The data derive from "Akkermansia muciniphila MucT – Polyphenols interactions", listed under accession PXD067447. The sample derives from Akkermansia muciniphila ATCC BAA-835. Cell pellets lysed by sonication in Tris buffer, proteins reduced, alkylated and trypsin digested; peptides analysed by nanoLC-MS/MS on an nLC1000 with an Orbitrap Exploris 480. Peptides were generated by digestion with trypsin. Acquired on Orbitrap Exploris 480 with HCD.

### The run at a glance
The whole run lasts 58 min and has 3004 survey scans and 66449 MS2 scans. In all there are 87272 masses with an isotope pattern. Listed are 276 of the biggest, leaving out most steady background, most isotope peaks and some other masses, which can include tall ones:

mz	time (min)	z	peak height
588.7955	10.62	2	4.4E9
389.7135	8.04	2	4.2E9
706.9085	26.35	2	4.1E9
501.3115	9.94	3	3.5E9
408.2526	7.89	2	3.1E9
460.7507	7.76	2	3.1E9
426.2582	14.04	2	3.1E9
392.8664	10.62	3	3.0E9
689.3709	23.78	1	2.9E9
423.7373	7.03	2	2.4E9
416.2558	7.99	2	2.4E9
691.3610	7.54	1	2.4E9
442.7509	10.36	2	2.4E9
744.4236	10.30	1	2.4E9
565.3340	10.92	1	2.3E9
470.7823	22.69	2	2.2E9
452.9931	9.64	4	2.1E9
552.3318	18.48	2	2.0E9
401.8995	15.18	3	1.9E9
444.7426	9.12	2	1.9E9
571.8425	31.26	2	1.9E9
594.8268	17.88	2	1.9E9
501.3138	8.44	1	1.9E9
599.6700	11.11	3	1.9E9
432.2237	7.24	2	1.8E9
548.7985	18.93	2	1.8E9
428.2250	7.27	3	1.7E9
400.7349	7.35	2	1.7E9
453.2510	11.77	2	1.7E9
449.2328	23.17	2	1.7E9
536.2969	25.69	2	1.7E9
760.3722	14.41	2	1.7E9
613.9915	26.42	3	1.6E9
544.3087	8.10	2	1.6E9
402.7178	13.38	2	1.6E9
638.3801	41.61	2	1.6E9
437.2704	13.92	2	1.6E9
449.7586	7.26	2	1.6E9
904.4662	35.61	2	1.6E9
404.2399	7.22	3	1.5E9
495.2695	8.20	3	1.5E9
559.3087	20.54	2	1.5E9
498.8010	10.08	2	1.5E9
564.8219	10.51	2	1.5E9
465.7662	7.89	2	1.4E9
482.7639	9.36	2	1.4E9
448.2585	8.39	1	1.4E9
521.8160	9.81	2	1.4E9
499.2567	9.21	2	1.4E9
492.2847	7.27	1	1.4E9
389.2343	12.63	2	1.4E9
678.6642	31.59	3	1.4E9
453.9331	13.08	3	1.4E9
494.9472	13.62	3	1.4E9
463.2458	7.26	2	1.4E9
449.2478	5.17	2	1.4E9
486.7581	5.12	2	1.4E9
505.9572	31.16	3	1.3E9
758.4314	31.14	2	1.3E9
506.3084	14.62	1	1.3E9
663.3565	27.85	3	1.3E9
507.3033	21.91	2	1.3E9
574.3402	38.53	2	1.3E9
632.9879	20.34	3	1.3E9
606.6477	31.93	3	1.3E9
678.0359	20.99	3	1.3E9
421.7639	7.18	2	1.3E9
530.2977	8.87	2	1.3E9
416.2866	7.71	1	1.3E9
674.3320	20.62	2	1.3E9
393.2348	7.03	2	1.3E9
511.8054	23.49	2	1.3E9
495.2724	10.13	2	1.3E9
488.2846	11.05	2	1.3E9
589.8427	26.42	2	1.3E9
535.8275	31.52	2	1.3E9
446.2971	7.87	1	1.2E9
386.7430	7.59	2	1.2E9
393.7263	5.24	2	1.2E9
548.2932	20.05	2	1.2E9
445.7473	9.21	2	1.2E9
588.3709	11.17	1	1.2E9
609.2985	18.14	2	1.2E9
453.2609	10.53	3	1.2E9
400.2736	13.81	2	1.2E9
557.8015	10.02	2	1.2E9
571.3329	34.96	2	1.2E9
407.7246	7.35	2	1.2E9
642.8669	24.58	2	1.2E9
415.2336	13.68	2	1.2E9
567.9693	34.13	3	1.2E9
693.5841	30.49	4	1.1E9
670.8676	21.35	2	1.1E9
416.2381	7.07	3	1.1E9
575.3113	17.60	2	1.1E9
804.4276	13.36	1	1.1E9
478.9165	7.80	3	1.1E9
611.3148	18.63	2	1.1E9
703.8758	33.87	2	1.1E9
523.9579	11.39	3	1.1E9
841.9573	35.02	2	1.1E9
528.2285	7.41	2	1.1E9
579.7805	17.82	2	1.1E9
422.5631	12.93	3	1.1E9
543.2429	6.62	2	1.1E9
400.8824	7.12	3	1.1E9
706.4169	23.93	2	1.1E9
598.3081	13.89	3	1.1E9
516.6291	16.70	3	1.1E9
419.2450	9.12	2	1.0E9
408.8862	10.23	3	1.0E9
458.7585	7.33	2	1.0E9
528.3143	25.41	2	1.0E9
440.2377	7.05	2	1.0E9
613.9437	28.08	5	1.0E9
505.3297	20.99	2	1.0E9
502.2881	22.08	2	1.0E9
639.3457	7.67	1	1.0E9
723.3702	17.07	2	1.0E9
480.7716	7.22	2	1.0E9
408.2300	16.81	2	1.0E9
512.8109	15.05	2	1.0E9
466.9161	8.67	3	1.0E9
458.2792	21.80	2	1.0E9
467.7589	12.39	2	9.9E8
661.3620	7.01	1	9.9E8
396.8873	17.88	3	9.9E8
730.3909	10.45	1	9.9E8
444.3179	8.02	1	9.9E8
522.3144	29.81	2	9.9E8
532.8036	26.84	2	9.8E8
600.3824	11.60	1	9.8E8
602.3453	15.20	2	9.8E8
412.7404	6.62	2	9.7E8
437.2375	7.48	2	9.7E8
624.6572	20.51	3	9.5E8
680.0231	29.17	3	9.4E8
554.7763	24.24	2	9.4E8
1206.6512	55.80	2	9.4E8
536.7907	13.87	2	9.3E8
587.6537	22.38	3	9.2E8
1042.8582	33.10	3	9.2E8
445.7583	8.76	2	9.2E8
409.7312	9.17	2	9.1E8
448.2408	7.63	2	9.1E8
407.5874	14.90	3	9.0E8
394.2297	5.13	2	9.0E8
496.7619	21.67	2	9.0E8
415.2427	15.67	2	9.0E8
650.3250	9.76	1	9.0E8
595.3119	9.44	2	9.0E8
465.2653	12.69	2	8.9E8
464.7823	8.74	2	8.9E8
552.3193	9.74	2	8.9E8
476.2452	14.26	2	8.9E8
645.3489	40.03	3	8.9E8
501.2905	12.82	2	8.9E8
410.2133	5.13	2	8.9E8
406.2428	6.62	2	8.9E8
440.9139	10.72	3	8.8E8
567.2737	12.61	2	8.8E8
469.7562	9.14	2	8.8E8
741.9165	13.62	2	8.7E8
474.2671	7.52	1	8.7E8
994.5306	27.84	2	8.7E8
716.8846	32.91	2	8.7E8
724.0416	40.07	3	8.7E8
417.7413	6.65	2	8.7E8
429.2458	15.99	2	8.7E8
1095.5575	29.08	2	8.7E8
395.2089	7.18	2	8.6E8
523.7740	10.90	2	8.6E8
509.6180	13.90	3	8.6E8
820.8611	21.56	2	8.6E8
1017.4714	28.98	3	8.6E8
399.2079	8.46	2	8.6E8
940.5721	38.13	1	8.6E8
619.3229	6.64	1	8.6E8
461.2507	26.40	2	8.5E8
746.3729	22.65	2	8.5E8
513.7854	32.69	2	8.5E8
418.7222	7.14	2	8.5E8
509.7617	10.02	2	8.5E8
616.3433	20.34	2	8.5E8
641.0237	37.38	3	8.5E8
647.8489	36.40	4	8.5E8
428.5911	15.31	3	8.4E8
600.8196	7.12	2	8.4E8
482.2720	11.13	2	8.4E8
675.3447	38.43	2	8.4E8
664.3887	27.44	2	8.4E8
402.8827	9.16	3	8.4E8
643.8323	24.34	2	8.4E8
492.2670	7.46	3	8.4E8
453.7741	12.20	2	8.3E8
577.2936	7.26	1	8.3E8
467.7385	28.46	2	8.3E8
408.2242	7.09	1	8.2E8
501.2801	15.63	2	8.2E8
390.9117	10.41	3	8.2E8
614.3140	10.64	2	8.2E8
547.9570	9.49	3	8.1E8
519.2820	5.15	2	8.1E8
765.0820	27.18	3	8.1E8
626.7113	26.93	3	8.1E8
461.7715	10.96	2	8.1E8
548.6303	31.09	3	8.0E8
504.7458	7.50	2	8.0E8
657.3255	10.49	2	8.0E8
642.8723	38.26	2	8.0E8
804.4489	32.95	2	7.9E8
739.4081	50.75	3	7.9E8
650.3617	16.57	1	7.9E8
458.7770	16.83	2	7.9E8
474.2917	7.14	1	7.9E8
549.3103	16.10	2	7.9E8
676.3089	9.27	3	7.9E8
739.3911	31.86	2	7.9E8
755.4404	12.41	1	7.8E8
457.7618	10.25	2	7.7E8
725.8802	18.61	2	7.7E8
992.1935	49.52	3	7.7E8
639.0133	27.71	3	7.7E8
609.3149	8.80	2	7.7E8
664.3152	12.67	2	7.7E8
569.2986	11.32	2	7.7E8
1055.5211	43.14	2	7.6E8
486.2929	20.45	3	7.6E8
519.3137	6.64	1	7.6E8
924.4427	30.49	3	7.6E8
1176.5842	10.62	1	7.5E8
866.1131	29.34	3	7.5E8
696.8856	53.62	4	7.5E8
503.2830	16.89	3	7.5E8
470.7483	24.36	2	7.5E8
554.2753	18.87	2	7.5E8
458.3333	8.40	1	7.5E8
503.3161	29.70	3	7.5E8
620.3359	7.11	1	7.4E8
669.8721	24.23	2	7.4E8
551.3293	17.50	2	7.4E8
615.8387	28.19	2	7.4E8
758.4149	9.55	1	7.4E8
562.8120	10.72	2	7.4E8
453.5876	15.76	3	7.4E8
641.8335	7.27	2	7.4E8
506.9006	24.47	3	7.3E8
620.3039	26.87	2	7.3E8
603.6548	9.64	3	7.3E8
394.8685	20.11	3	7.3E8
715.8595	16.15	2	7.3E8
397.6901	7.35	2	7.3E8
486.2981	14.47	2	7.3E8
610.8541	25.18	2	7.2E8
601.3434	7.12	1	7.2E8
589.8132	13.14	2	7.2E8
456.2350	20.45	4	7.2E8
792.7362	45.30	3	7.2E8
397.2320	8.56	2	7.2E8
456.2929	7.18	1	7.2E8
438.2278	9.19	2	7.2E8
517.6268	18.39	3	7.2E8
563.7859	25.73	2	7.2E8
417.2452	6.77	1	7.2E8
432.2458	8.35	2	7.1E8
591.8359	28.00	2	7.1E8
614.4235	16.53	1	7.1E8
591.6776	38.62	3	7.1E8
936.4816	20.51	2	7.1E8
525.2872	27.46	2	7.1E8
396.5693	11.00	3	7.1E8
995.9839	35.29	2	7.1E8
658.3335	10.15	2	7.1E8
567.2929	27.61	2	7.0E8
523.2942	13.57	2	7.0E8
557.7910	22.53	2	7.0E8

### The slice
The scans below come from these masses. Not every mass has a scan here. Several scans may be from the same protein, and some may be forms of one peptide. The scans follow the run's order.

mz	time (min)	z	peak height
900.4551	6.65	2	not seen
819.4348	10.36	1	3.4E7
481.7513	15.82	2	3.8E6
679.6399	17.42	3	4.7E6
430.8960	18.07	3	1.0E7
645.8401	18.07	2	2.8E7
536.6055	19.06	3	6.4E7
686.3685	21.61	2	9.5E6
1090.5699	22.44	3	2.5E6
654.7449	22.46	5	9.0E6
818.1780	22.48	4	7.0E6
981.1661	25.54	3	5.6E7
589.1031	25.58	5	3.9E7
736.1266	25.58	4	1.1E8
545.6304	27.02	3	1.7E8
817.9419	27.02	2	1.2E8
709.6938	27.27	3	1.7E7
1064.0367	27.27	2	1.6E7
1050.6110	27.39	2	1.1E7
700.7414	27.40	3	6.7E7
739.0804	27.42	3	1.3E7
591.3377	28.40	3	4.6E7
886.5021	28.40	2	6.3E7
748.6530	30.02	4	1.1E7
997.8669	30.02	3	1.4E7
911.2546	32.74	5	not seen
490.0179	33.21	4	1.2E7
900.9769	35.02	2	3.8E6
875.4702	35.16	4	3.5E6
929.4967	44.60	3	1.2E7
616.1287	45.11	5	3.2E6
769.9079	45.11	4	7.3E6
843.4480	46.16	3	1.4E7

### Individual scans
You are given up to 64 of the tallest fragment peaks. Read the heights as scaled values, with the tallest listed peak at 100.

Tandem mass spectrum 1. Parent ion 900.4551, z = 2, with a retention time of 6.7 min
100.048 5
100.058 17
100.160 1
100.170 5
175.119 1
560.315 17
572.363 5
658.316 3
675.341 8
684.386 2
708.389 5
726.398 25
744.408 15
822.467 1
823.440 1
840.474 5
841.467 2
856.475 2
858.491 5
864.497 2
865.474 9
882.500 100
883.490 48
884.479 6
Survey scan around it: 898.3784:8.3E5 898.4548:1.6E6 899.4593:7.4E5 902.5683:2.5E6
Peptide call: unidentified

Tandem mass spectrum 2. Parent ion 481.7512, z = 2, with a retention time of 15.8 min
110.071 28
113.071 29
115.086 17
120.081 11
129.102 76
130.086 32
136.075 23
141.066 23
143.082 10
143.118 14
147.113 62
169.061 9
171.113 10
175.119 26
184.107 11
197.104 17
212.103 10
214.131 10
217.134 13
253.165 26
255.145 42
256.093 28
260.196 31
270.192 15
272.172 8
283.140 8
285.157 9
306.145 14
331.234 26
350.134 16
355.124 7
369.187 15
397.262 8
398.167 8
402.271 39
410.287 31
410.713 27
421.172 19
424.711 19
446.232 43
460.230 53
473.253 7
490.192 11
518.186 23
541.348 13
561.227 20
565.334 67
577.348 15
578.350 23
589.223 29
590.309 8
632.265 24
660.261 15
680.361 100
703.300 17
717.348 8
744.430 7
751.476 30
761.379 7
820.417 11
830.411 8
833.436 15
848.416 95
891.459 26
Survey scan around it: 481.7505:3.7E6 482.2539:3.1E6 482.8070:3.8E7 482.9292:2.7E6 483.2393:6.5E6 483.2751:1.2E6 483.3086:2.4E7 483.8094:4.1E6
Peptide call: AM[+15.9949]GIADQLK (0.95)
Source protein: Signal recognition particle-docking protein FtsY (Amuc_0425, B2UNF1)
Assigned peaks:
m/z 129.102: y1-18
m/z 130.086: y1-17
m/z 147.113: y1
m/z 212.103: b3-64
m/z 260.196: y2
m/z 446.232: y8^2
m/z 703.300: b7
m/z 744.430: y7
m/z 891.459: y8

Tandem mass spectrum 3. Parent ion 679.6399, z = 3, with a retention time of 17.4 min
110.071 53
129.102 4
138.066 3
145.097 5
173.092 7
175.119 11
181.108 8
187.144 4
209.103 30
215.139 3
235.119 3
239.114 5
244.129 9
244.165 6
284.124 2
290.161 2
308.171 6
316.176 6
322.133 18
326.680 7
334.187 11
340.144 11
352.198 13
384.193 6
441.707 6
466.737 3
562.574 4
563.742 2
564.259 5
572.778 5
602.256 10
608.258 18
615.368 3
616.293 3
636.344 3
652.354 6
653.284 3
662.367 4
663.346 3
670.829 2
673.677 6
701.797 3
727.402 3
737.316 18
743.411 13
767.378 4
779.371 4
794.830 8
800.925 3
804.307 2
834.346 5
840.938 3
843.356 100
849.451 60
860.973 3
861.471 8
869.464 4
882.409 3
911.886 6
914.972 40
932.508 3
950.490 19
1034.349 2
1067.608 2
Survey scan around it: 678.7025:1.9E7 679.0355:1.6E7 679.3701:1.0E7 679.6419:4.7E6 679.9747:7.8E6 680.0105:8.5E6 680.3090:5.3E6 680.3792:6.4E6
Peptide call: LTHPDAFEEDDDSYARR (0.99)
Source protein: Peptide deformylase (def, B2UMC6)
Assigned peaks:
m/z 110.071: imm. H
m/z 175.119: y1
m/z 187.144: a2
m/z 215.139: b2
m/z 235.119: internal HP
m/z 239.114: internal TH
m/z 284.124: internal PDA
m/z 326.680: y5^2
m/z 334.187: b3-18
m/z 352.198: b3
m/z 384.193: y6^2
m/z 441.707: y7^2
m/z 562.574: y14^3
m/z 563.742: y9^2
m/z 608.258: y15^3
m/z 652.354: y5
m/z 701.797: y11^2
m/z 737.316: y12^2
m/z 767.378: y6
m/z 794.830: y13^2
m/z 834.346: y14-18^2
m/z 843.356: y14^2
m/z 882.409: y7
m/z 911.886: y15^2

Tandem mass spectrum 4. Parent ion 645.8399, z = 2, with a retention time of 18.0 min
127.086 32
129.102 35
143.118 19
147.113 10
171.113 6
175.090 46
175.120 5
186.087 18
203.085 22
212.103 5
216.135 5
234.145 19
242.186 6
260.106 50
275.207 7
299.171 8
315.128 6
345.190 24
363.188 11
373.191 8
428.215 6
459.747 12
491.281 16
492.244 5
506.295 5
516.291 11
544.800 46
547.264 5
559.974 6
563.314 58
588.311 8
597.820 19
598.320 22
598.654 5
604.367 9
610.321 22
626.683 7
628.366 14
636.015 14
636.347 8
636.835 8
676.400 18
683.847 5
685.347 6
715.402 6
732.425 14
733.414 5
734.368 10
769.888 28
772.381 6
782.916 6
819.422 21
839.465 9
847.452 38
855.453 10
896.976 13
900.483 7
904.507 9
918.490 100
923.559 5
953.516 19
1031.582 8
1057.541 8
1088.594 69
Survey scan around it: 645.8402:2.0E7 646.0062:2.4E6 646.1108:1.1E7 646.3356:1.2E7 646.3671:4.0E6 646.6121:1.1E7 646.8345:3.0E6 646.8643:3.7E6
Peptide call: AMGIADQLKESK (0.99)
Source protein: Signal recognition particle-docking protein FtsY (Amuc_0425, B2UNF1)
Assigned peaks:
m/z 129.102: y1-18
m/z 143.118: internal GI-28
m/z 147.113: y1
m/z 171.113: internal GI
m/z 175.090: a2
m/z 203.085: b2
m/z 216.135: y2-18
m/z 234.145: y2
m/z 242.186: internal LK
m/z 260.106: b3
m/z 315.128: internal ADQ
m/z 363.188: y3
m/z 373.191: b4
m/z 428.215: internal IADQ
m/z 459.747: y8^2
m/z 491.281: y4
m/z 516.291: y9^2
m/z 544.800: y10^2
m/z 604.367: y5
m/z 610.321: y11^2
m/z 636.835: parent-18^2
m/z 715.402: y6-17
m/z 732.425: y6
m/z 847.452: y7
m/z 900.483: y8-18
m/z 918.490: y8
m/z 1031.582: y9
m/z 1057.541: b10
m/z 1088.594: y10

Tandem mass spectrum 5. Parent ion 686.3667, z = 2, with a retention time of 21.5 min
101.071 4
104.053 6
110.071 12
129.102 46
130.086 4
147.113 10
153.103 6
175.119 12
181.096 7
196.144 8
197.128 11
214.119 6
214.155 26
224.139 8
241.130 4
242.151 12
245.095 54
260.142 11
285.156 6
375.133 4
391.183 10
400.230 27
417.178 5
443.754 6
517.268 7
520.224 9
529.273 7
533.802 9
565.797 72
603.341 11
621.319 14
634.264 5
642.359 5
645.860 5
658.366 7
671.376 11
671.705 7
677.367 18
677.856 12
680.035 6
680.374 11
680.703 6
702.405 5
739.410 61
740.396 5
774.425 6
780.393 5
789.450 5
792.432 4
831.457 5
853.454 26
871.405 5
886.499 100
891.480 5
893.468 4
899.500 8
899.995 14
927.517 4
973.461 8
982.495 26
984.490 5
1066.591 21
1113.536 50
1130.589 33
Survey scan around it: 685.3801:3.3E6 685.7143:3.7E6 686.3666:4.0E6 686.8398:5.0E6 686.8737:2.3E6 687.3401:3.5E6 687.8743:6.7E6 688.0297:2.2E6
Peptide call: QLPM[+15.9949]PSVSGAQIK (0.99)
Source protein: Beta-hexosaminidase Amuc_2136 (Amuc_2136, B2UPR7)
Assigned peaks:
m/z 101.071: a1
m/z 104.053: imm. M
m/z 129.102: y1-18
m/z 130.086: y1-17
m/z 147.113: y1
m/z 214.155: a2
m/z 224.139: b2-18
m/z 242.151: b2
m/z 443.754: y9^2
m/z 517.268: y10^2
m/z 533.802: y11-64^2
m/z 565.797: y11^2
m/z 603.341: y6
m/z 677.367: parent-18^2
m/z 677.856: parent-17^2
m/z 702.405: y7
m/z 789.450: y8
m/z 886.499: y9
m/z 984.490: b10
m/z 1066.591: y11-64
m/z 1130.589: y11

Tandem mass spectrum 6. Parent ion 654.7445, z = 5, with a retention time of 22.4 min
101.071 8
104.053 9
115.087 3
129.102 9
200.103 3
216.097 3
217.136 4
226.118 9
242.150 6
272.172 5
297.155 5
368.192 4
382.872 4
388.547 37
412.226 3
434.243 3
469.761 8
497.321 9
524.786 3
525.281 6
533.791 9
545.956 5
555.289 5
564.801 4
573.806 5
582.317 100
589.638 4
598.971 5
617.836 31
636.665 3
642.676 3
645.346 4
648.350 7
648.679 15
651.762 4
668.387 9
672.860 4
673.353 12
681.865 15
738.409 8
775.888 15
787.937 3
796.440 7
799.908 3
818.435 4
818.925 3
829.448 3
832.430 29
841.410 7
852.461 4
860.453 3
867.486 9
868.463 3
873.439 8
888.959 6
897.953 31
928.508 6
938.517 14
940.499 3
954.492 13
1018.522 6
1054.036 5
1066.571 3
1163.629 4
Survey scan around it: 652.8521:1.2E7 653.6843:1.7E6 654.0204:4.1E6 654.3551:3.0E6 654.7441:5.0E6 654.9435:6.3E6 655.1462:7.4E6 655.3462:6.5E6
Peptide call: VTKDGKEAVSKDYEIMLQAPQAAQGNPKPR (0.99)
Source protein: Beta-hexosaminidase Amuc_2136 (Amuc_2136, B2UPR7)
Assigned peaks:
m/z 101.071: imm. Q
m/z 104.053: imm. M
m/z 200.103: internal QA
m/z 226.118: internal PQ
m/z 242.150: internal LQ
m/z 272.172: y2
m/z 297.155: internal QAP
m/z 368.192: internal APQA
m/z 388.547: y11^3
m/z 412.226: y12^3
m/z 434.243: y8^2
m/z 469.761: y9^2
m/z 497.321: y4
m/z 525.281: y10-17^2
m/z 533.791: y10^2
m/z 555.289: b15^3
m/z 573.806: y11-17^2
m/z 582.317: y11^2
m/z 598.971: b16^3
m/z 617.836: y12^2
m/z 636.665: b17^3
m/z 668.387: y6
m/z 673.353: y13-17^2
m/z 681.865: y13^2
m/z 738.409: y14^2
m/z 775.888: b14^2
m/z 796.440: y7
m/z 829.448: b8
m/z 832.430: b15^2
m/z 867.486: y8
m/z 897.953: b16^2
m/z 928.508: b9
m/z 938.517: y9
m/z 954.492: b17^2
m/z 1018.522: b18^2
m/z 1054.036: b19^2
m/z 1066.571: y10
m/z 1163.629: y11

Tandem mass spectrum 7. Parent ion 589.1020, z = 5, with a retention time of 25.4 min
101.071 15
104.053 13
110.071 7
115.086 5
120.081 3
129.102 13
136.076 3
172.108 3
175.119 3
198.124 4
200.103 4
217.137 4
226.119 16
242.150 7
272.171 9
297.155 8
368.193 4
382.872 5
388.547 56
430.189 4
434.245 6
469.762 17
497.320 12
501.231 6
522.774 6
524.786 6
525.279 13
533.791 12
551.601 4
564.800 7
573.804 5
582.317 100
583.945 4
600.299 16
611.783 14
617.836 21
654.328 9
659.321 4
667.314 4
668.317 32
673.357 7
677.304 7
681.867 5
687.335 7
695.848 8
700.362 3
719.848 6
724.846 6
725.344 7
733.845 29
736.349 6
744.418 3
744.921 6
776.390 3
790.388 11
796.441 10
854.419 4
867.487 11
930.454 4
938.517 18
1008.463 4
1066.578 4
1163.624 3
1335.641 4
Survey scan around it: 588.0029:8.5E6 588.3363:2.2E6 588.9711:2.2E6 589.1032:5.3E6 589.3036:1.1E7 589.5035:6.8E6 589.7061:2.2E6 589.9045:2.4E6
Relative to scan 6, this peptide measures about 328.21 Da lighter. Recurring here: scan 6's y9^2, y10, y10^2, y11, y11^2, y11^3, y12^2 and y13^2. Moved by the same mass, divided by the ion's charge: that scan's b8 to 501.231 (b5 here), b9 to 600.299 (b6 here), b14^2 to 611.783 (b11^2 here), b16^2 to 733.845 (b13^2 here), b17^2 to 790.388 (b14^2 here).
Peptide call: DGKEAVSKDYEIMLQAPQAAQGNPKPR (0.99)
Source protein: Beta-hexosaminidase Amuc_2136 (Amuc_2136, B2UPR7)
Assigned peaks:
m/z 101.071: imm. Q
m/z 104.053: imm. M
m/z 136.076: imm. Y
m/z 172.108: internal QA-28
m/z 175.119: y1
m/z 198.124: internal PQ-28
m/z 200.103: internal QA
m/z 226.119: internal PQ
m/z 242.150: internal LQ
m/z 272.171: y2
m/z 297.155: internal QAP
m/z 368.193: internal APQA
m/z 388.547: y11^3
m/z 430.189: b4
m/z 434.245: y8^2
m/z 469.762: y9^2
m/z 497.320: y4
m/z 501.231: b5
m/z 525.279: y10-17^2
m/z 533.791: y10^2
m/z 573.804: y11-17^2
m/z 582.317: y11^2
m/z 600.299: b6
m/z 611.783: b11^2
m/z 617.836: y12^2
m/z 659.321: b12-18^2
m/z 673.357: y13-17^2
m/z 681.867: y13^2
m/z 687.335: b7
m/z 724.846: b13-18^2
m/z 725.344: b13-18^2 M+1
m/z 733.845: b13^2
m/z 790.388: b14^2
m/z 796.441: y7
m/z 854.419: b15^2
m/z 867.487: y8
m/z 930.454: b9
m/z 938.517: y9
m/z 1066.578: y10
m/z 1163.624: y11
m/z 1335.641: b12

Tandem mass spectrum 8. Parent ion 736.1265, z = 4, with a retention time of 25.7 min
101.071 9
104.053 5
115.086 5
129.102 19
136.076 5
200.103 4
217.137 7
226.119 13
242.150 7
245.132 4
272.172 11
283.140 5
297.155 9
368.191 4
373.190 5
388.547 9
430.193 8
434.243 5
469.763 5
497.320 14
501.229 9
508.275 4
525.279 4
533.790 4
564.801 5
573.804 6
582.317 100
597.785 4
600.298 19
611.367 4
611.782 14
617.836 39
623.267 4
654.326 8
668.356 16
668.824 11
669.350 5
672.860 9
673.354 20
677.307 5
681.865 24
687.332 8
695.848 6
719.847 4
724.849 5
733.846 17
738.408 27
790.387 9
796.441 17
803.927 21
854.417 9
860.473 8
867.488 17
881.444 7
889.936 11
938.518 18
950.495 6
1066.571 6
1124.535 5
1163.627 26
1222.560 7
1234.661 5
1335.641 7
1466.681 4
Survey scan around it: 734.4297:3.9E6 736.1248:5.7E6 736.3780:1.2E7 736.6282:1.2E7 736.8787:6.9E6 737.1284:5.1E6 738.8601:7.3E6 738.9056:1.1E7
Same neutral mass as scan 7, in a different charge state and at about the same time. Shared peaks include that scan's y9^2, y10, y10^2, y11, y11^2, y11^3, y12^2 and y13^2.
Peptide call: DGKEAVSKDYEIMLQAPQAAQGNPKPR (0.99)
Source protein: Beta-hexosaminidase Amuc_2136 (Amuc_2136, B2UPR7)
Assigned peaks:
m/z 101.071: imm. Q
m/z 104.053: imm. M
m/z 136.076: imm. Y
m/z 200.103: internal QA
m/z 217.137: internal IM-28
m/z 226.119: internal PQ
m/z 242.150: internal LQ
m/z 245.132: internal IM
m/z 272.172: y2
m/z 283.140: b3-18
m/z 297.155: internal QAP
m/z 368.191: internal APQA
m/z 373.190: internal MLQ
m/z 388.547: y11^3
m/z 430.193: b4
m/z 434.243: y8^2
m/z 469.763: y9^2
m/z 497.320: y4
m/z 501.229: b5
m/z 525.279: y10-17^2
m/z 533.790: y10^2
m/z 573.804: y11-17^2
m/z 582.317: y11^2
m/z 600.298: b6
m/z 611.367: y5
m/z 611.782: b11^2
m/z 617.836: y12^2
m/z 673.354: y13-17^2
m/z 681.865: y13^2
m/z 687.332: b7
m/z 733.846: b13^2
m/z 738.408: y14^2
m/z 790.387: b14^2
m/z 796.441: y7
m/z 803.927: y15^2
m/z 854.417: b15^2
m/z 860.473: y16^2
m/z 889.936: b16^2
m/z 938.518: y9
m/z 1066.571: y10
m/z 1163.627: y11
m/z 1222.560: b11
m/z 1234.661: y12
m/z 1335.641: b12
m/z 1466.681: b13

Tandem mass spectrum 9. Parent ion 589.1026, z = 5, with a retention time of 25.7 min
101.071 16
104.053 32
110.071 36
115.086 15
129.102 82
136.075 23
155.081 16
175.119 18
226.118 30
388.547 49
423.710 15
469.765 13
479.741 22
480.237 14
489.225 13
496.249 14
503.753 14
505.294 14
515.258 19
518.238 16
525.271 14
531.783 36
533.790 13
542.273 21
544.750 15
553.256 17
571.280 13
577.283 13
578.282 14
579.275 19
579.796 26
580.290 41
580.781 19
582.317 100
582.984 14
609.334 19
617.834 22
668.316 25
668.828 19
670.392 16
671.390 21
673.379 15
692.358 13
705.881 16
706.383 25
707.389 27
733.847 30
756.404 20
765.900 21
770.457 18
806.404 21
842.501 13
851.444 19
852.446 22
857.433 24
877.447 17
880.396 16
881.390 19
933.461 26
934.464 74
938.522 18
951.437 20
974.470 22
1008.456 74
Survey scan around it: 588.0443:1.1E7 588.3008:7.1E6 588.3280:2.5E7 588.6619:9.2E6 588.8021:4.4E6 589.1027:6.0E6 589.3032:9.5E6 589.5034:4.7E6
Same neutral mass as scan 8, at another charge and at about the same time. Recurring here: scan 8's b13^2, y9, y9^2, y10^2, y11^2, y11^3 and y12^2.
Peptide call: DGKEAVSKDYEIMLQAPQAAQGNPKPR (0.90)
Source protein: Beta-hexosaminidase Amuc_2136 (Amuc_2136, B2UPR7)
Assigned peaks:
m/z 101.071: imm. Q
m/z 104.053: imm. M
m/z 136.075: imm. Y
m/z 175.119: y1
m/z 388.547: y11^3
m/z 469.765: y9^2
m/z 496.249: internal PQAAQ
m/z 525.271: y10-17^2
m/z 533.790: y10^2
m/z 582.317: y11^2
m/z 617.834: y12^2
m/z 668.316: b12^2
m/z 733.847: b13^2
m/z 938.522: y9

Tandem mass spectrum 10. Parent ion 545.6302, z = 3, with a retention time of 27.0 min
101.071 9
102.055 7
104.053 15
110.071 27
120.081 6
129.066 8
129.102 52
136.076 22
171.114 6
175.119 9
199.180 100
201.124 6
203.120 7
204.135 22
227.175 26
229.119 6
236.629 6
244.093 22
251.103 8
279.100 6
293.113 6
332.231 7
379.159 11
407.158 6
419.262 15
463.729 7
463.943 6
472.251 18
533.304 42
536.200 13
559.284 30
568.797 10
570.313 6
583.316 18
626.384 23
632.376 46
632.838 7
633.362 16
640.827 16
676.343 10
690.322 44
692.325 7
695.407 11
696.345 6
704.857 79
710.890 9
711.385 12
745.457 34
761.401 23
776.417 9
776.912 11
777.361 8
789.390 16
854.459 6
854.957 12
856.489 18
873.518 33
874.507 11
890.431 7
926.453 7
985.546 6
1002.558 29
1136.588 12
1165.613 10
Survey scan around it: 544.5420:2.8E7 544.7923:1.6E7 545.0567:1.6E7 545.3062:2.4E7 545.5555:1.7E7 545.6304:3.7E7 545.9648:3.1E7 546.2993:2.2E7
Peptide call: LLGADYEQLVNSKGK (0.99)
Source protein: Beta-hexosaminidase Amuc_2136 (Amuc_2136, B2UPR7)
Assigned peaks:
m/z 101.071: imm. Q
m/z 102.055: imm. E
m/z 129.066: internal GA
m/z 129.102: y1-18
m/z 136.076: imm. Y
m/z 171.114: internal LG
m/z 199.180: a2
m/z 204.135: y2
m/z 227.175: b2
m/z 244.093: internal GAD
m/z 251.103: internal DY-28
m/z 279.100: internal DY
m/z 293.113: internal YE
m/z 332.231: y3
m/z 407.158: internal GADY
m/z 419.262: y4
m/z 533.304: y5
m/z 536.200: internal DYEQ
m/z 583.316: y10^2
m/z 632.376: y6
m/z 640.827: y11^2
m/z 676.343: y12^2
m/z 696.345: y13-17^2
m/z 704.857: y13^2
m/z 745.457: y7
m/z 761.401: y14^2
m/z 856.489: y8-17
m/z 873.518: y8
m/z 890.431: b8
m/z 985.546: y9-17
m/z 1002.558: y9
m/z 1165.613: y10
Further peaks fit a co-eluting peptide: KDLIGVMGVKPIHVMSPAER, 4+, precursor 545.05. Ions: y1 175.119, y4 472.251, y5 559.284, b6 626.384, y6 690.322, y7 789.390, y8 926.453, y10 1136.588

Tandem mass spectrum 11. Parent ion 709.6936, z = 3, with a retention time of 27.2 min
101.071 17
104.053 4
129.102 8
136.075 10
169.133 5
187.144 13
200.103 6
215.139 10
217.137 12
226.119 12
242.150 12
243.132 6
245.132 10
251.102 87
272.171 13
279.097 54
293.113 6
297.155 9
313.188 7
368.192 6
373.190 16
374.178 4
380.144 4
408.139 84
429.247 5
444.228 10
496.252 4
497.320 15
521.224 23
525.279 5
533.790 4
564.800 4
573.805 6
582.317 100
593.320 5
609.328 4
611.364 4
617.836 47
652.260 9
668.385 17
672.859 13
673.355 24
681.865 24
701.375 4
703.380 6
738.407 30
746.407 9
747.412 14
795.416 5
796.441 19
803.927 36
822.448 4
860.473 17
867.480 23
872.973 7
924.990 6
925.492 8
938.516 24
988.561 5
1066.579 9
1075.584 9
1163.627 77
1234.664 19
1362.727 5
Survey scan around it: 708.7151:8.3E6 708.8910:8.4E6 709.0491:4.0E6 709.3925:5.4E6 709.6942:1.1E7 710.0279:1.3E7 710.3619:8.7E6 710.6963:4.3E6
Relative to scan 7, the neutral mass is about 814.41 Da lighter. The peaks in common include scan 7's y8, y9, y10, y10^2, y11, y11^2, y12^2 and y13^2. Shifted by that mass: that scan's b12 to 521.224 (b4 here).
Peptide call: DYEIMLQAPQAAQGNPKPR (0.99)
Source protein: Beta-hexosaminidase Amuc_2136 (Amuc_2136, B2UPR7)
Assigned peaks:
m/z 101.071: imm. Q
m/z 104.053: imm. M
m/z 136.075: imm. Y
m/z 200.103: internal QA
m/z 215.139: internal EI-28
m/z 217.137: internal IM-28
m/z 226.119: internal PQ
m/z 242.150: internal LQ
m/z 243.132: internal EI
m/z 245.132: internal IM
m/z 251.102: a2
m/z 272.171: y2
m/z 279.097: b2
m/z 293.113: internal YE
m/z 297.155: internal QAP
m/z 313.188: internal LQA
m/z 368.192: internal APQA
m/z 373.190: internal MLQ
m/z 380.144: a3
m/z 408.139: b3
m/z 444.228: internal MLQA
m/z 496.252: internal PQAAQ
m/z 497.320: y4
m/z 521.224: b4
m/z 525.279: y10-17^2
m/z 533.790: y10^2
m/z 573.805: y11-17^2
m/z 582.317: y11^2
m/z 609.328: y12-17^2
m/z 611.364: y5
m/z 617.836: y12^2
m/z 652.260: b5
m/z 668.385: y6
m/z 673.355: y13-17^2
m/z 681.865: y13^2
m/z 738.407: y14^2
m/z 795.416: y15-17^2
m/z 796.441: y7
m/z 803.927: y15^2
m/z 860.473: y16^2
m/z 867.480: y8
m/z 924.990: y17^2
m/z 925.492: y17^2 M+1
m/z 938.516: y9
m/z 1066.579: y10
m/z 1163.627: y11
m/z 1234.664: y12
m/z 1362.727: y13

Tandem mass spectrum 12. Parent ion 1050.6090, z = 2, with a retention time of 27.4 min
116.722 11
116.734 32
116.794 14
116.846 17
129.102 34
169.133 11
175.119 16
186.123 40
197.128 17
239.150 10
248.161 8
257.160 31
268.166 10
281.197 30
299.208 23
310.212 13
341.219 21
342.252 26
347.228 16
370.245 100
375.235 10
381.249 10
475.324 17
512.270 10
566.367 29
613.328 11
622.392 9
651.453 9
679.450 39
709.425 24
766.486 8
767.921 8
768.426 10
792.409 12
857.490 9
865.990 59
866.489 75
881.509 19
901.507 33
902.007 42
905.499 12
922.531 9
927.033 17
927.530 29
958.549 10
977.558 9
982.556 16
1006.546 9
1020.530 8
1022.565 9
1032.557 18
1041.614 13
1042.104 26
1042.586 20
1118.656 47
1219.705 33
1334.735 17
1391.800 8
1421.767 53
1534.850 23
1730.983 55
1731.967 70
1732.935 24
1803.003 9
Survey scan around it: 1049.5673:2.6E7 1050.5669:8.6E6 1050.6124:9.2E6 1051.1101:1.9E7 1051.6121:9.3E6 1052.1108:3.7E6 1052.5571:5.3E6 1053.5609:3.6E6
Peptide call: GKIAPVISDTPVNVSFKVTK (0.99)
Source protein: Beta-hexosaminidase Amuc_2136 (Amuc_2136, B2UPR7)
Assigned peaks:
m/z 129.102: y1-18
m/z 169.133: internal PV-28
m/z 186.123: b2
m/z 197.128: internal PV
m/z 248.161: y2
m/z 268.166: internal APV
m/z 281.197: b3-18
m/z 299.208: b3
m/z 310.212: internal PVI
m/z 342.252: a4
m/z 347.228: y3
m/z 370.245: b4
m/z 381.249: internal IAPV
m/z 475.324: y4
m/z 512.270: internal PVISD
m/z 566.367: b6
m/z 622.392: y5
m/z 651.453: a7
m/z 679.450: b7
m/z 709.425: y6
m/z 766.486: b8
m/z 767.921: y14^2
m/z 768.426: y14^2 M+1
m/z 865.990: y16^2
m/z 866.489: y16^2 M+1
m/z 881.509: b9
m/z 901.507: y17^2
m/z 902.007: y17^2 M+1
m/z 922.531: y8
m/z 927.033: b18^2
m/z 927.530: b18^2 M+1
m/z 977.558: b19^2
m/z 982.556: b10
m/z 1118.656: y10
m/z 1219.705: y11
m/z 1334.735: y12
m/z 1391.800: b14
m/z 1421.767: y13
m/z 1534.850: y14
m/z 1730.983: y16

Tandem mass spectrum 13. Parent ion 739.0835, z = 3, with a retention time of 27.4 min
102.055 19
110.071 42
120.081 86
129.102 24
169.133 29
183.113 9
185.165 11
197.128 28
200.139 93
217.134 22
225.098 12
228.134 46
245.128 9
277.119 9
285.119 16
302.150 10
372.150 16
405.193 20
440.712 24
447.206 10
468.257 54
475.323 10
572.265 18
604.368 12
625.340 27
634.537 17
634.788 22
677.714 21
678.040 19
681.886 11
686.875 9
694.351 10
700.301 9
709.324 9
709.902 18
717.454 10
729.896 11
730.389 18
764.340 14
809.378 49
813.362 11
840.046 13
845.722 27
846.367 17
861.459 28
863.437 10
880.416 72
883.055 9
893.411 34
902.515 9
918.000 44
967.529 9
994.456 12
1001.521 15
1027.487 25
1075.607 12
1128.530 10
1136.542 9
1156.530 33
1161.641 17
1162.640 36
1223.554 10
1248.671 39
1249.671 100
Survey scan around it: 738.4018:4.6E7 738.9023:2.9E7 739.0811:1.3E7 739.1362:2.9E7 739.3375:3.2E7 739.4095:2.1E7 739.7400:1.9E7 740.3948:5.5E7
Peptide call: IAPVISDTPVNVSFKVTKDGK (0.60)
Source protein: Beta-hexosaminidase Amuc_2136 (Amuc_2136, B2UPR7), if the peptide is right
Assigned peaks:
m/z 120.081: imm. F
m/z 129.102: y1-18
m/z 709.902: y13^2
m/z 861.459: y16^2
m/z 918.000: y17^2
m/z 967.529: y18^2
Further peaks fit a co-eluting peptide: RPVDPEDAFEPFGWEKNNDSHSAATPSHSISHE, 5+, precursor 738.94. Ions: y2 285.119, y3 372.150, b4 468.257, y5 572.265, b6 694.351, y6 709.324, b7 809.378, b8 880.416, y8 893.411, y9 994.456, b9 1027.487, b10 1156.530

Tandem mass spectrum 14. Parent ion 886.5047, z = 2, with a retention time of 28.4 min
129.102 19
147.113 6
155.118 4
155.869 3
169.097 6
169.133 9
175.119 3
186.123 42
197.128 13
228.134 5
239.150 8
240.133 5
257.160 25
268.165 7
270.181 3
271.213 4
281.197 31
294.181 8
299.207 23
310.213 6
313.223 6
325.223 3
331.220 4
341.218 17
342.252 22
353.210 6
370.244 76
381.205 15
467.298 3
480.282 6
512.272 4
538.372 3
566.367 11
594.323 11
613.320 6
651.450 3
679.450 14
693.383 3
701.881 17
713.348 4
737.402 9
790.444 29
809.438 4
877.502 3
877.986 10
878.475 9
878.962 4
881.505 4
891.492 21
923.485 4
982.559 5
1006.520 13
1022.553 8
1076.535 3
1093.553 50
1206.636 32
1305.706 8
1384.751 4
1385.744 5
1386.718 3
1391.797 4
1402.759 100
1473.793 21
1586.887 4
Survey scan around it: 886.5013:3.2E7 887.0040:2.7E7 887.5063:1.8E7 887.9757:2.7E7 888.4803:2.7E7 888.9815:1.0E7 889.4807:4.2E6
Relative to scan 12, this peptide measures about 328.21 Da lighter. The peaks in common include scan 12's b2, b3, b4, b6, b7, b9, b10 and b14. Moved by the same mass: scan 12's y4 to 147.113 (y1 here), y5 to 294.181 (y2 here), y8 to 594.323 (y5 here), y10 to 790.444 (y7 here), y11 to 891.492 (y8 here).
Peptide call: GKIAPVISDTPVNVSFK (0.99)
Source protein: Beta-hexosaminidase Amuc_2136 (Amuc_2136, B2UPR7)
Assigned peaks:
m/z 129.102: y1-18
m/z 147.113: y1
m/z 169.097: b2-17
m/z 169.133: internal PV-28
m/z 186.123: b2
m/z 197.128: internal PV
m/z 268.165: internal APV
m/z 271.213: a3
m/z 281.197: b3-18
m/z 294.181: y2
m/z 299.207: b3
m/z 310.213: internal PVI
m/z 313.223: internal KIA
m/z 342.252: a4
m/z 370.244: b4
m/z 467.298: b5
m/z 480.282: y4
m/z 512.272: internal PVISD
m/z 538.372: a6
m/z 566.367: b6
m/z 594.323: y5
m/z 613.320: internal PVISDT
m/z 651.450: a7
m/z 679.450: b7
m/z 701.881: y13^2
m/z 737.402: y14^2
m/z 790.444: y7
m/z 877.502: parent-18^2
m/z 877.986: parent-17^2
m/z 881.505: b9
m/z 891.492: y8
m/z 982.559: b10
m/z 1006.520: y9
m/z 1076.535: y10-17
m/z 1093.553: y10
m/z 1206.636: y11
m/z 1305.706: y12
m/z 1384.751: y13-18
m/z 1385.744: y13-17
m/z 1391.797: b14
m/z 1402.759: y13
m/z 1473.793: y14
m/z 1586.887: y15

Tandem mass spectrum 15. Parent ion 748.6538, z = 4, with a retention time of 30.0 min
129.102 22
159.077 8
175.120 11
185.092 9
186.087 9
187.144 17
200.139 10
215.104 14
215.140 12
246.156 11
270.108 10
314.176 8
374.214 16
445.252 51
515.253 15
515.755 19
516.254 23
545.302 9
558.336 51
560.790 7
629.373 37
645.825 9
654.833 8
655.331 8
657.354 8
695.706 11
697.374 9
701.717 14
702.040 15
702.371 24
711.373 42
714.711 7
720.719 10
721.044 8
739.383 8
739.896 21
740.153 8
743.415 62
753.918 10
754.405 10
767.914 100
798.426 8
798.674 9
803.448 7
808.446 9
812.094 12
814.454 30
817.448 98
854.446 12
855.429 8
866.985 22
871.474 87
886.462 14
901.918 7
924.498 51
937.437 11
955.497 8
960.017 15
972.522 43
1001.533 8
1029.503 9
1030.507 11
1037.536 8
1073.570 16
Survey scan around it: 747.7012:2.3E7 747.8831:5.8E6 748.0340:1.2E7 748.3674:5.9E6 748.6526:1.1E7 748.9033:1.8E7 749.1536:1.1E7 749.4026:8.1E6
Peptide call: TLAKQDASAPHSTLLVVDATTGANALAQAR (0.99)
Source protein: Signal recognition particle-docking protein FtsY (Amuc_0425, B2UNF1)
Assigned peaks:
m/z 159.077: internal AS
m/z 175.120: y1
m/z 186.087: internal AN
m/z 187.144: a2
m/z 200.139: internal AK
m/z 215.104: internal VD
m/z 215.140: b2
m/z 246.156: y2
m/z 374.214: y3
m/z 445.252: y4
m/z 545.302: b16^3
m/z 558.336: y5
m/z 560.790: b11^2
m/z 629.373: y6
m/z 645.825: b13-18^2
m/z 654.833: b13^2
m/z 655.331: b13^2 M+1
m/z 657.354: b6
m/z 702.371: b14-18^2
m/z 711.373: b14^2
m/z 743.415: y7
m/z 767.914: b15^2
m/z 808.446: b16-18^2
m/z 812.094: b25^3
m/z 814.454: y8
m/z 817.448: b16^2
m/z 854.446: y9-17
m/z 866.985: b17^2
m/z 871.474: y9
m/z 886.462: b9
m/z 924.498: b18^2
m/z 955.497: y10-17
m/z 960.017: b19^2
m/z 972.522: y10
m/z 1001.533: b20-18^2
m/z 1073.570: y11

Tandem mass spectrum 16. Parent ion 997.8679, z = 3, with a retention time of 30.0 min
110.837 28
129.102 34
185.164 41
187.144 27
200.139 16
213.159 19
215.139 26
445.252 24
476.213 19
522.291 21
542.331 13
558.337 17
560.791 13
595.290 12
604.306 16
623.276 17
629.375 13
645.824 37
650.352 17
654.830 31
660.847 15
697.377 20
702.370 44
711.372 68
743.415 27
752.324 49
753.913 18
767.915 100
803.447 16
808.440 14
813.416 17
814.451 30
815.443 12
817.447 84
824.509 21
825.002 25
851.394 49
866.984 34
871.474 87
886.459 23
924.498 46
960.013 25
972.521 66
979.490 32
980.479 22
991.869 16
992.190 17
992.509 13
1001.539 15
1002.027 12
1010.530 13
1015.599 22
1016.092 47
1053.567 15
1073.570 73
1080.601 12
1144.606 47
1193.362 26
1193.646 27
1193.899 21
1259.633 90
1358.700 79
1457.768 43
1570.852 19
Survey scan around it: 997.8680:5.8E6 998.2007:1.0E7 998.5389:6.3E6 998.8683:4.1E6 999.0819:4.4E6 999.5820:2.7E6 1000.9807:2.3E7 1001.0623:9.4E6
Same neutral mass as scan 15, at another charge and at about the same time. Shared peaks include that scan's y4, y5, y6, y7, y8, y9, y10 and y11.
Peptide call: TLAKQDASAPHSTLLVVDATTGANALAQAR (0.99)
Source protein: Signal recognition particle-docking protein FtsY (Amuc_0425, B2UNF1)
Assigned peaks:
m/z 185.164: internal LV-28
m/z 187.144: a2
m/z 200.139: internal AK
m/z 213.159: internal LV
m/z 215.139: b2
m/z 445.252: y4
m/z 542.331: b5
m/z 558.337: y5
m/z 560.791: b11^2
m/z 604.306: b12^2
m/z 629.375: y6
m/z 645.824: b13-18^2
m/z 654.830: b13^2
m/z 702.370: b14-18^2
m/z 711.372: b14^2
m/z 743.415: y7
m/z 767.915: b15^2
m/z 808.440: b16-18^2
m/z 814.451: y8
m/z 817.447: b16^2
m/z 866.984: b17^2
m/z 871.474: y9
m/z 886.459: b9
m/z 924.498: b18^2
m/z 960.013: b19^2
m/z 972.521: y10
m/z 991.869: parent-18^3
m/z 992.190: parent-17^3
m/z 1001.539: b20-18^2
m/z 1002.027: b20-17^2
m/z 1010.530: b20^2
m/z 1053.567: y21^2
m/z 1073.570: y11
m/z 1144.606: y12
m/z 1259.633: y13
m/z 1358.700: y14
m/z 1457.768: y15
m/z 1570.852: y16

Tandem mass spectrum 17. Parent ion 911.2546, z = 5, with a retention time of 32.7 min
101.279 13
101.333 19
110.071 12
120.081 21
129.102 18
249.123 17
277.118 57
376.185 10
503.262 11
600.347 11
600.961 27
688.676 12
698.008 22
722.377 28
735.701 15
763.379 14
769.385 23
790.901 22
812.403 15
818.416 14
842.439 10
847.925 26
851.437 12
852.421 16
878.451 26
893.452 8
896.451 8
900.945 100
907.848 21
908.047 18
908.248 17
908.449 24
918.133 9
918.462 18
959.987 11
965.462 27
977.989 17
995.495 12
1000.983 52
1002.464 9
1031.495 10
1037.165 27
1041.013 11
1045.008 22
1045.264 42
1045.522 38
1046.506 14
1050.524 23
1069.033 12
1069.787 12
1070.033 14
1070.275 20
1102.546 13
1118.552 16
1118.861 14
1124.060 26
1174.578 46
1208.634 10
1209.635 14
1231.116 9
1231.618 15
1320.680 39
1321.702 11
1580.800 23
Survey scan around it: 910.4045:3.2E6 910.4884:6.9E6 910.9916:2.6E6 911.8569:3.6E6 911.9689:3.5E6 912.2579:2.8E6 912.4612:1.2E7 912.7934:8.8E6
Peptide call: unknown

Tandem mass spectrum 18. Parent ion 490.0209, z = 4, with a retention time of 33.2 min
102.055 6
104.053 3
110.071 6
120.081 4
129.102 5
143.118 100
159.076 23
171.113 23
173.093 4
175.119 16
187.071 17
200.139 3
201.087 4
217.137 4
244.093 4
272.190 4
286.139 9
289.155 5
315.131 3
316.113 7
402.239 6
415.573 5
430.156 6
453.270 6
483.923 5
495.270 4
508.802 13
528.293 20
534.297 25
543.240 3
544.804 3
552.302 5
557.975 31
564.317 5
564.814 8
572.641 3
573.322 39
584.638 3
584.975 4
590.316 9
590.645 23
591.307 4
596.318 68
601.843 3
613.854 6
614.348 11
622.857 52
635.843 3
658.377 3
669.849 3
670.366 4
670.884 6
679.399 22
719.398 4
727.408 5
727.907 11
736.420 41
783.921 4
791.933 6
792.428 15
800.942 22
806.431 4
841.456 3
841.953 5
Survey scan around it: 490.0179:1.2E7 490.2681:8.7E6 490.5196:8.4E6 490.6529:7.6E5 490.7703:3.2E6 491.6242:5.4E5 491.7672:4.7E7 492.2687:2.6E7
Peptide call: GLDAENLVESTREVLRR (0.90)
Source protein: Signal recognition particle-docking protein FtsY (Amuc_0425, B2UNF1)
Assigned peaks:
m/z 102.055: imm. E
m/z 143.118: a2
m/z 159.076: internal DA-28
m/z 171.113: b2
m/z 173.093: internal AE-28
m/z 175.119: y1
m/z 187.071: internal DA
m/z 201.087: internal AE
m/z 244.093: internal EN
m/z 272.190: y4^2
m/z 286.139: b3
m/z 315.131: internal AEN
m/z 316.113: internal DAE
m/z 415.573: y10^3
m/z 430.156: internal DAEN
m/z 453.270: y11^3
m/z 508.802: y8^2
m/z 534.297: y13^3
m/z 557.975: y14^3
m/z 564.317: y9-18^2
m/z 564.814: y9-17^2
m/z 573.322: y9^2
m/z 596.318: y15^3
m/z 613.854: y10-18^2
m/z 614.348: y10-17^2
m/z 622.857: y10^2
m/z 670.884: y11-17^2
m/z 679.399: y11^2
m/z 727.408: y12-18^2
m/z 727.907: y12-17^2
m/z 736.420: y12^2
m/z 791.933: y13-18^2
m/z 792.428: y13-17^2
m/z 800.942: y13^2

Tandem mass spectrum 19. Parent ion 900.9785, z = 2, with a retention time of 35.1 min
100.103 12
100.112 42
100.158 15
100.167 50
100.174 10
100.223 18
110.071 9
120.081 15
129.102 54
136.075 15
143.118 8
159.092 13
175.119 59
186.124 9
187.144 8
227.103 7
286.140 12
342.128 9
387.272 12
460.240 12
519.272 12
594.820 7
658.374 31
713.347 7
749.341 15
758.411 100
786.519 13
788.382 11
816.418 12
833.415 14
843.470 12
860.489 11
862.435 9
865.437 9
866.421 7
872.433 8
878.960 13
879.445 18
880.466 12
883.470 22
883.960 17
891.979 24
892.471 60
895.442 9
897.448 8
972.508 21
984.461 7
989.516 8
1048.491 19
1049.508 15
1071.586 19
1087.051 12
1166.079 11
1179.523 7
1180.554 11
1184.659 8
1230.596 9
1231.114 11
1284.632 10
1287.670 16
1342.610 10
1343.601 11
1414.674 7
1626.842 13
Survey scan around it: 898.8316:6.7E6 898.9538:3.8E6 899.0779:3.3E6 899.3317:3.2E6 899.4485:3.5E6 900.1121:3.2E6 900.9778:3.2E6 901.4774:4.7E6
Compared with scan 18, this peptide measures about 156.11 Da lighter. Recurring here: scan 18's b3 and y1. Moved by the same mass, divided by the ion's charge: that scan's y12^2 to 658.374 (y11^2 here).
Peptide call: GLDAENLVESTREVLR (0.90)
Source protein: Signal recognition particle-docking protein FtsY (Amuc_0425, B2UNF1)
Assigned peaks:
m/z 143.118: a2
m/z 175.119: y1
m/z 286.140: b3
m/z 387.272: y3
m/z 658.374: y11^2
m/z 713.347: b7
m/z 758.411: y13^2
m/z 843.470: y7-17
m/z 860.489: y7
m/z 891.979: parent-18^2
m/z 892.471: parent-17^2
m/z 972.508: y8-17
m/z 1071.586: y9-17
m/z 1184.659: y10-17
m/z 1414.674: b13
m/z 1626.842: b15

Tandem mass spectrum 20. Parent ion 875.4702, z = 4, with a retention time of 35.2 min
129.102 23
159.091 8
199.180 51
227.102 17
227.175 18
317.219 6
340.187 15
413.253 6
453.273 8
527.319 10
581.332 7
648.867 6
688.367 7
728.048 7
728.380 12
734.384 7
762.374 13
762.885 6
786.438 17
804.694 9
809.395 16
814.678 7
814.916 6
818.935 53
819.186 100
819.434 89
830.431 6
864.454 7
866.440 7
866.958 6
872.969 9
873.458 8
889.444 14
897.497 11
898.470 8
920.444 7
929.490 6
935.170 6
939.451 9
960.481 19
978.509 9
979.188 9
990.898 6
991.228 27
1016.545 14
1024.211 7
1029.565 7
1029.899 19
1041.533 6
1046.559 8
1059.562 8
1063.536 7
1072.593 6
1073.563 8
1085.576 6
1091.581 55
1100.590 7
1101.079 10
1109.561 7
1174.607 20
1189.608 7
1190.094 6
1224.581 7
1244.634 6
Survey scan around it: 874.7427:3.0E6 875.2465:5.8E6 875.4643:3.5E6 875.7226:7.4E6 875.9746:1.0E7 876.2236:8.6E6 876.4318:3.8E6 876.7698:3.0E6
Peptide call: IIPEILQWKGGQGEYKLGNTVTIACPDKELGK (0.90)
Source protein: Beta-hexosaminidase Amuc_2136 (Amuc_2136, B2UPR7)
Assigned peaks:
m/z 129.102: y1-18
m/z 159.091: imm. W
m/z 199.180: a2
m/z 227.175: b2
m/z 317.219: y3
m/z 340.187: internal IPE
m/z 413.253: internal KLGN
m/z 453.273: b4
m/z 581.332: b10-17^2
m/z 786.438: y7
m/z 818.935: y30^4
m/z 819.186: y30^4 M+1
m/z 819.434: y30^4 M+2
m/z 889.444: y8
m/z 960.481: y9
m/z 978.509: y27^3
m/z 1059.562: y20-18^2
m/z 1073.563: y10
m/z 1091.581: y30^3
m/z 1174.607: y11
m/z 1189.608: y23^2
m/z 1244.634: y24-18^2

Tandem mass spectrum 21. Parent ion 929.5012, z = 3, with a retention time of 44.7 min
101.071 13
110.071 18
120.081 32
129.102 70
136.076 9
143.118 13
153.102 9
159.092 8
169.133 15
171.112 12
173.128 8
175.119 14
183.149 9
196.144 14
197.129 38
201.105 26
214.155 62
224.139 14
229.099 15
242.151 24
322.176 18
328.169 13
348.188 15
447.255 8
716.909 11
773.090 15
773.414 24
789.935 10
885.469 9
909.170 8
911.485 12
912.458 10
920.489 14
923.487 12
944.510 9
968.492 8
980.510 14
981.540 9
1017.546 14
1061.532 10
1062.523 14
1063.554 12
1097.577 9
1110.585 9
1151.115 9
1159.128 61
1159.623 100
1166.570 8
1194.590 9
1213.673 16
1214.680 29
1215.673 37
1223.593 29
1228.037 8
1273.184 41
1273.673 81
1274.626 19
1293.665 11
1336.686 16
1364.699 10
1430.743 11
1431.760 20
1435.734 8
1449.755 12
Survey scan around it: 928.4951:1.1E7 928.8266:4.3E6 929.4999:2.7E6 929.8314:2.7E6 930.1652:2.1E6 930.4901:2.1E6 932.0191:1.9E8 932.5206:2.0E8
Peptide call: QLPMPSVSGAQIKLLGADYEQLVNSK (0.90)
Source protein: Beta-hexosaminidase Amuc_2136 (Amuc_2136, B2UPR7)
Assigned peaks:
m/z 101.071: a1
m/z 129.102: y1-18
m/z 136.076: imm. Y
m/z 214.155: a2
m/z 224.139: b2-18
m/z 242.151: b2
m/z 322.176: b3-17
m/z 348.188: y3
m/z 447.255: y4
m/z 716.909: b14-18^2
m/z 923.487: parent-18^3
m/z 968.492: b10
m/z 980.510: y8
m/z 1017.546: y19^2
m/z 1110.585: y21^2
m/z 1159.128: y22^2
m/z 1159.623: y22^2 M+1
m/z 1166.570: y10
m/z 1223.593: y11
m/z 1273.184: y24^2
m/z 1336.686: y12
m/z 1431.760: y13-18
m/z 1449.755: y13

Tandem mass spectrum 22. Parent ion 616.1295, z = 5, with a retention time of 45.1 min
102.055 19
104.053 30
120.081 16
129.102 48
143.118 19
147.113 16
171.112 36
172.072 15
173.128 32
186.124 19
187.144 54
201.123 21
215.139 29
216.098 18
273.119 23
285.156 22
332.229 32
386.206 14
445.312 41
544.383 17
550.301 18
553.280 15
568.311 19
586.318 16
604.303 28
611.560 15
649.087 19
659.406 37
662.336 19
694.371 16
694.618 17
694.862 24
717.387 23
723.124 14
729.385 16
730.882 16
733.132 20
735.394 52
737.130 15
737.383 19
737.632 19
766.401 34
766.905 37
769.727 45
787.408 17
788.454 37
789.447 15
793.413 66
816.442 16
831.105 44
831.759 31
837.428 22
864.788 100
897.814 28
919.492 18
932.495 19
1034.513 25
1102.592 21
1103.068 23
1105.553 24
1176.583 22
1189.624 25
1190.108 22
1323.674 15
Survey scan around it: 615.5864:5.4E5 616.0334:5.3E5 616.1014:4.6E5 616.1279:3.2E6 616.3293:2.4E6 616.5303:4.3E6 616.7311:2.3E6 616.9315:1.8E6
Peptide call: LGNTVTIACPDKELGKLFAADMEDVLGKK (0.99)
Source protein: Beta-hexosaminidase Amuc_2136 (Amuc_2136, B2UPR7)
Assigned peaks:
m/z 102.055: imm. E
m/z 104.053: imm. M
m/z 120.081: imm. F
m/z 129.102: y1-18
m/z 143.118: a2
m/z 147.113: y1
m/z 171.112: b2
m/z 172.072: internal GN
m/z 173.128: internal TV-28
m/z 186.124: internal GK
m/z 187.144: internal TI-28
m/z 201.123: internal TV
m/z 215.139: internal TI
m/z 216.098: internal NT
m/z 273.119: internal GNT
m/z 285.156: b3
m/z 332.229: y3
m/z 386.206: b4
m/z 445.312: y4
m/z 544.383: y5
m/z 553.280: y10^2
m/z 568.311: b6-18
m/z 586.318: b6
m/z 659.406: y6
m/z 662.336: y12^2
m/z 735.394: y20^3
m/z 769.727: y21^3
m/z 788.454: y7
m/z 793.413: y22^3
m/z 831.105: y23^3
m/z 864.788: y24^3
m/z 897.814: y25^3
m/z 919.492: y8
m/z 932.495: y17^2
m/z 1034.513: y9
m/z 1102.592: y20^2
m/z 1105.553: y10
m/z 1176.583: y11
m/z 1189.624: y22^2
m/z 1323.674: y12

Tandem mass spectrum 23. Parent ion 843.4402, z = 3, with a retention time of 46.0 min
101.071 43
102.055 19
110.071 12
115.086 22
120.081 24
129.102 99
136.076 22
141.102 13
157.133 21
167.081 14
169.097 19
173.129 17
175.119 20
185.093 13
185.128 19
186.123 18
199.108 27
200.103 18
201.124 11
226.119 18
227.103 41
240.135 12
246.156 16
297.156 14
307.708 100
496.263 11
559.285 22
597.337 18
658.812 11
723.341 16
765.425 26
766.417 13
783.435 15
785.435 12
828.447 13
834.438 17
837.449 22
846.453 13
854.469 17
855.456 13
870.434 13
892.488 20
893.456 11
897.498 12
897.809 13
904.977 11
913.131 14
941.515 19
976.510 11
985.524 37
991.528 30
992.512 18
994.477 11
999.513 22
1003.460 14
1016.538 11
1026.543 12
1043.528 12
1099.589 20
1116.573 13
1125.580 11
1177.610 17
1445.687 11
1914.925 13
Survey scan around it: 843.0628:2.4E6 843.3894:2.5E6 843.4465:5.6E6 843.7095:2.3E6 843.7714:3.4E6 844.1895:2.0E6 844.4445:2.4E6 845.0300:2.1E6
Peptide call: SSRIDWEELEAELVAADIGIRR (0.90)
Source protein: Signal recognition particle-docking protein FtsY (Amuc_0425, B2UNF1)
Assigned peaks:
m/z 102.055: imm. E
m/z 175.119: y1
m/z 307.708: y5^2
m/z 559.285: b5
m/z 658.812: b11^2
m/z 723.341: b12^2
m/z 783.435: y7-17
m/z 837.449: parent-18^3
m/z 892.488: y16^2
m/z 976.510: y17-18^2
m/z 985.524: y17^2
m/z 1003.460: b8
m/z 1099.589: y19^2
m/z 1177.610: b21^2
m/z 1445.687: b12
m/z 1914.925: b17

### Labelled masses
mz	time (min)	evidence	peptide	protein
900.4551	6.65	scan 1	unknown	-
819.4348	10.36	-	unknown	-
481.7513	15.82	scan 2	AM[+15.9949]GIADQLK	Signal recognition particle-docking protein FtsY (B2UNF1)
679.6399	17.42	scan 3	LTHPDAFEEDDDSYARR	def
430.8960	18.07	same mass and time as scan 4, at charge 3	AMGIADQLKESK	Signal recognition particle-docking protein FtsY (B2UNF1)
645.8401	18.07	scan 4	AMGIADQLKESK	Signal recognition particle-docking protein FtsY (B2UNF1)
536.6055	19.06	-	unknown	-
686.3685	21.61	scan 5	QLPM[+15.9949]PSVSGAQIK	Amuc_2136
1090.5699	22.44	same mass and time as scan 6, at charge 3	VTKDGKEAVSKDYEIMLQAPQAAQGNPKPR	Amuc_2136
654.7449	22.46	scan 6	VTKDGKEAVSKDYEIMLQAPQAAQGNPKPR	Amuc_2136
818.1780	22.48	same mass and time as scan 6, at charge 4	VTKDGKEAVSKDYEIMLQAPQAAQGNPKPR	Amuc_2136
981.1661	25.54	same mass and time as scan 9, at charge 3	DGKEAVSKDYEIMLQAPQAAQGNPKPR	Amuc_2136
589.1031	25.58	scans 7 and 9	DGKEAVSKDYEIMLQAPQAAQGNPKPR	Amuc_2136
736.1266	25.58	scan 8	DGKEAVSKDYEIMLQAPQAAQGNPKPR	Amuc_2136
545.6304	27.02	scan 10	LLGADYEQLVNSKGK	Amuc_2136
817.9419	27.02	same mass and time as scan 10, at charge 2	LLGADYEQLVNSKGK	Amuc_2136
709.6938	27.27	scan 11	DYEIMLQAPQAAQGNPKPR	Amuc_2136
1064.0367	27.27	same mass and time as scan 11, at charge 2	DYEIMLQAPQAAQGNPKPR	Amuc_2136
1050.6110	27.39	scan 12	GKIAPVISDTPVNVSFKVTK	Amuc_2136
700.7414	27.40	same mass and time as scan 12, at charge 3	GKIAPVISDTPVNVSFKVTK	Amuc_2136
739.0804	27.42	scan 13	IAPVISDTPVNVSFKVTKDGK (uncertain)	Amuc_2136, if the peptide is right
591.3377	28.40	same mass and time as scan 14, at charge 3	GKIAPVISDTPVNVSFK	Amuc_2136
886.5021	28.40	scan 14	GKIAPVISDTPVNVSFK	Amuc_2136
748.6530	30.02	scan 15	TLAKQDASAPHSTLLVVDATTGANALAQAR	Signal recognition particle-docking protein FtsY (B2UNF1)
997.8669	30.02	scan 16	TLAKQDASAPHSTLLVVDATTGANALAQAR	Signal recognition particle-docking protein FtsY (B2UNF1)
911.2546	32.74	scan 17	unknown	-
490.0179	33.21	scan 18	GLDAENLVESTREVLRR	Signal recognition particle-docking protein FtsY (B2UNF1)
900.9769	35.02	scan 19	GLDAENLVESTREVLR	Signal recognition particle-docking protein FtsY (B2UNF1)
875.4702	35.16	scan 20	IIPEILQWKGGQGEYKLGNTVTIACPDKELGK	Amuc_2136
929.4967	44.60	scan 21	QLPMPSVSGAQIKLLGADYEQLVNSK	Amuc_2136
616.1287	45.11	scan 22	LGNTVTIACPDKELGKLFAADMEDVLGKK	Amuc_2136
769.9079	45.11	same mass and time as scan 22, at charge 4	LGNTVTIACPDKELGKLFAADMEDVLGKK	Amuc_2136
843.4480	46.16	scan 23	SSRIDWEELEAELVAADIGIRR	Signal recognition particle-docking protein FtsY (B2UNF1)

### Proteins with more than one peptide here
- Scans 2, 4, 15, 16, 18, 19 and 23: 6 peptides of Signal recognition particle-docking protein FtsY (Amuc_0425, B2UNF1). These scans cover residues 15-65 and 192-221 of its 282 residues.
- Scans 5, 6, 7, 8, 9, 10, 11, 12, 14, 20, 21 and 22: 10 peptides of Beta-hexosaminidase Amuc_2136 (Amuc_2136, B2UPR7). These scans cover residues 40-157 of its 756 residues. Scan 13 may belong here too.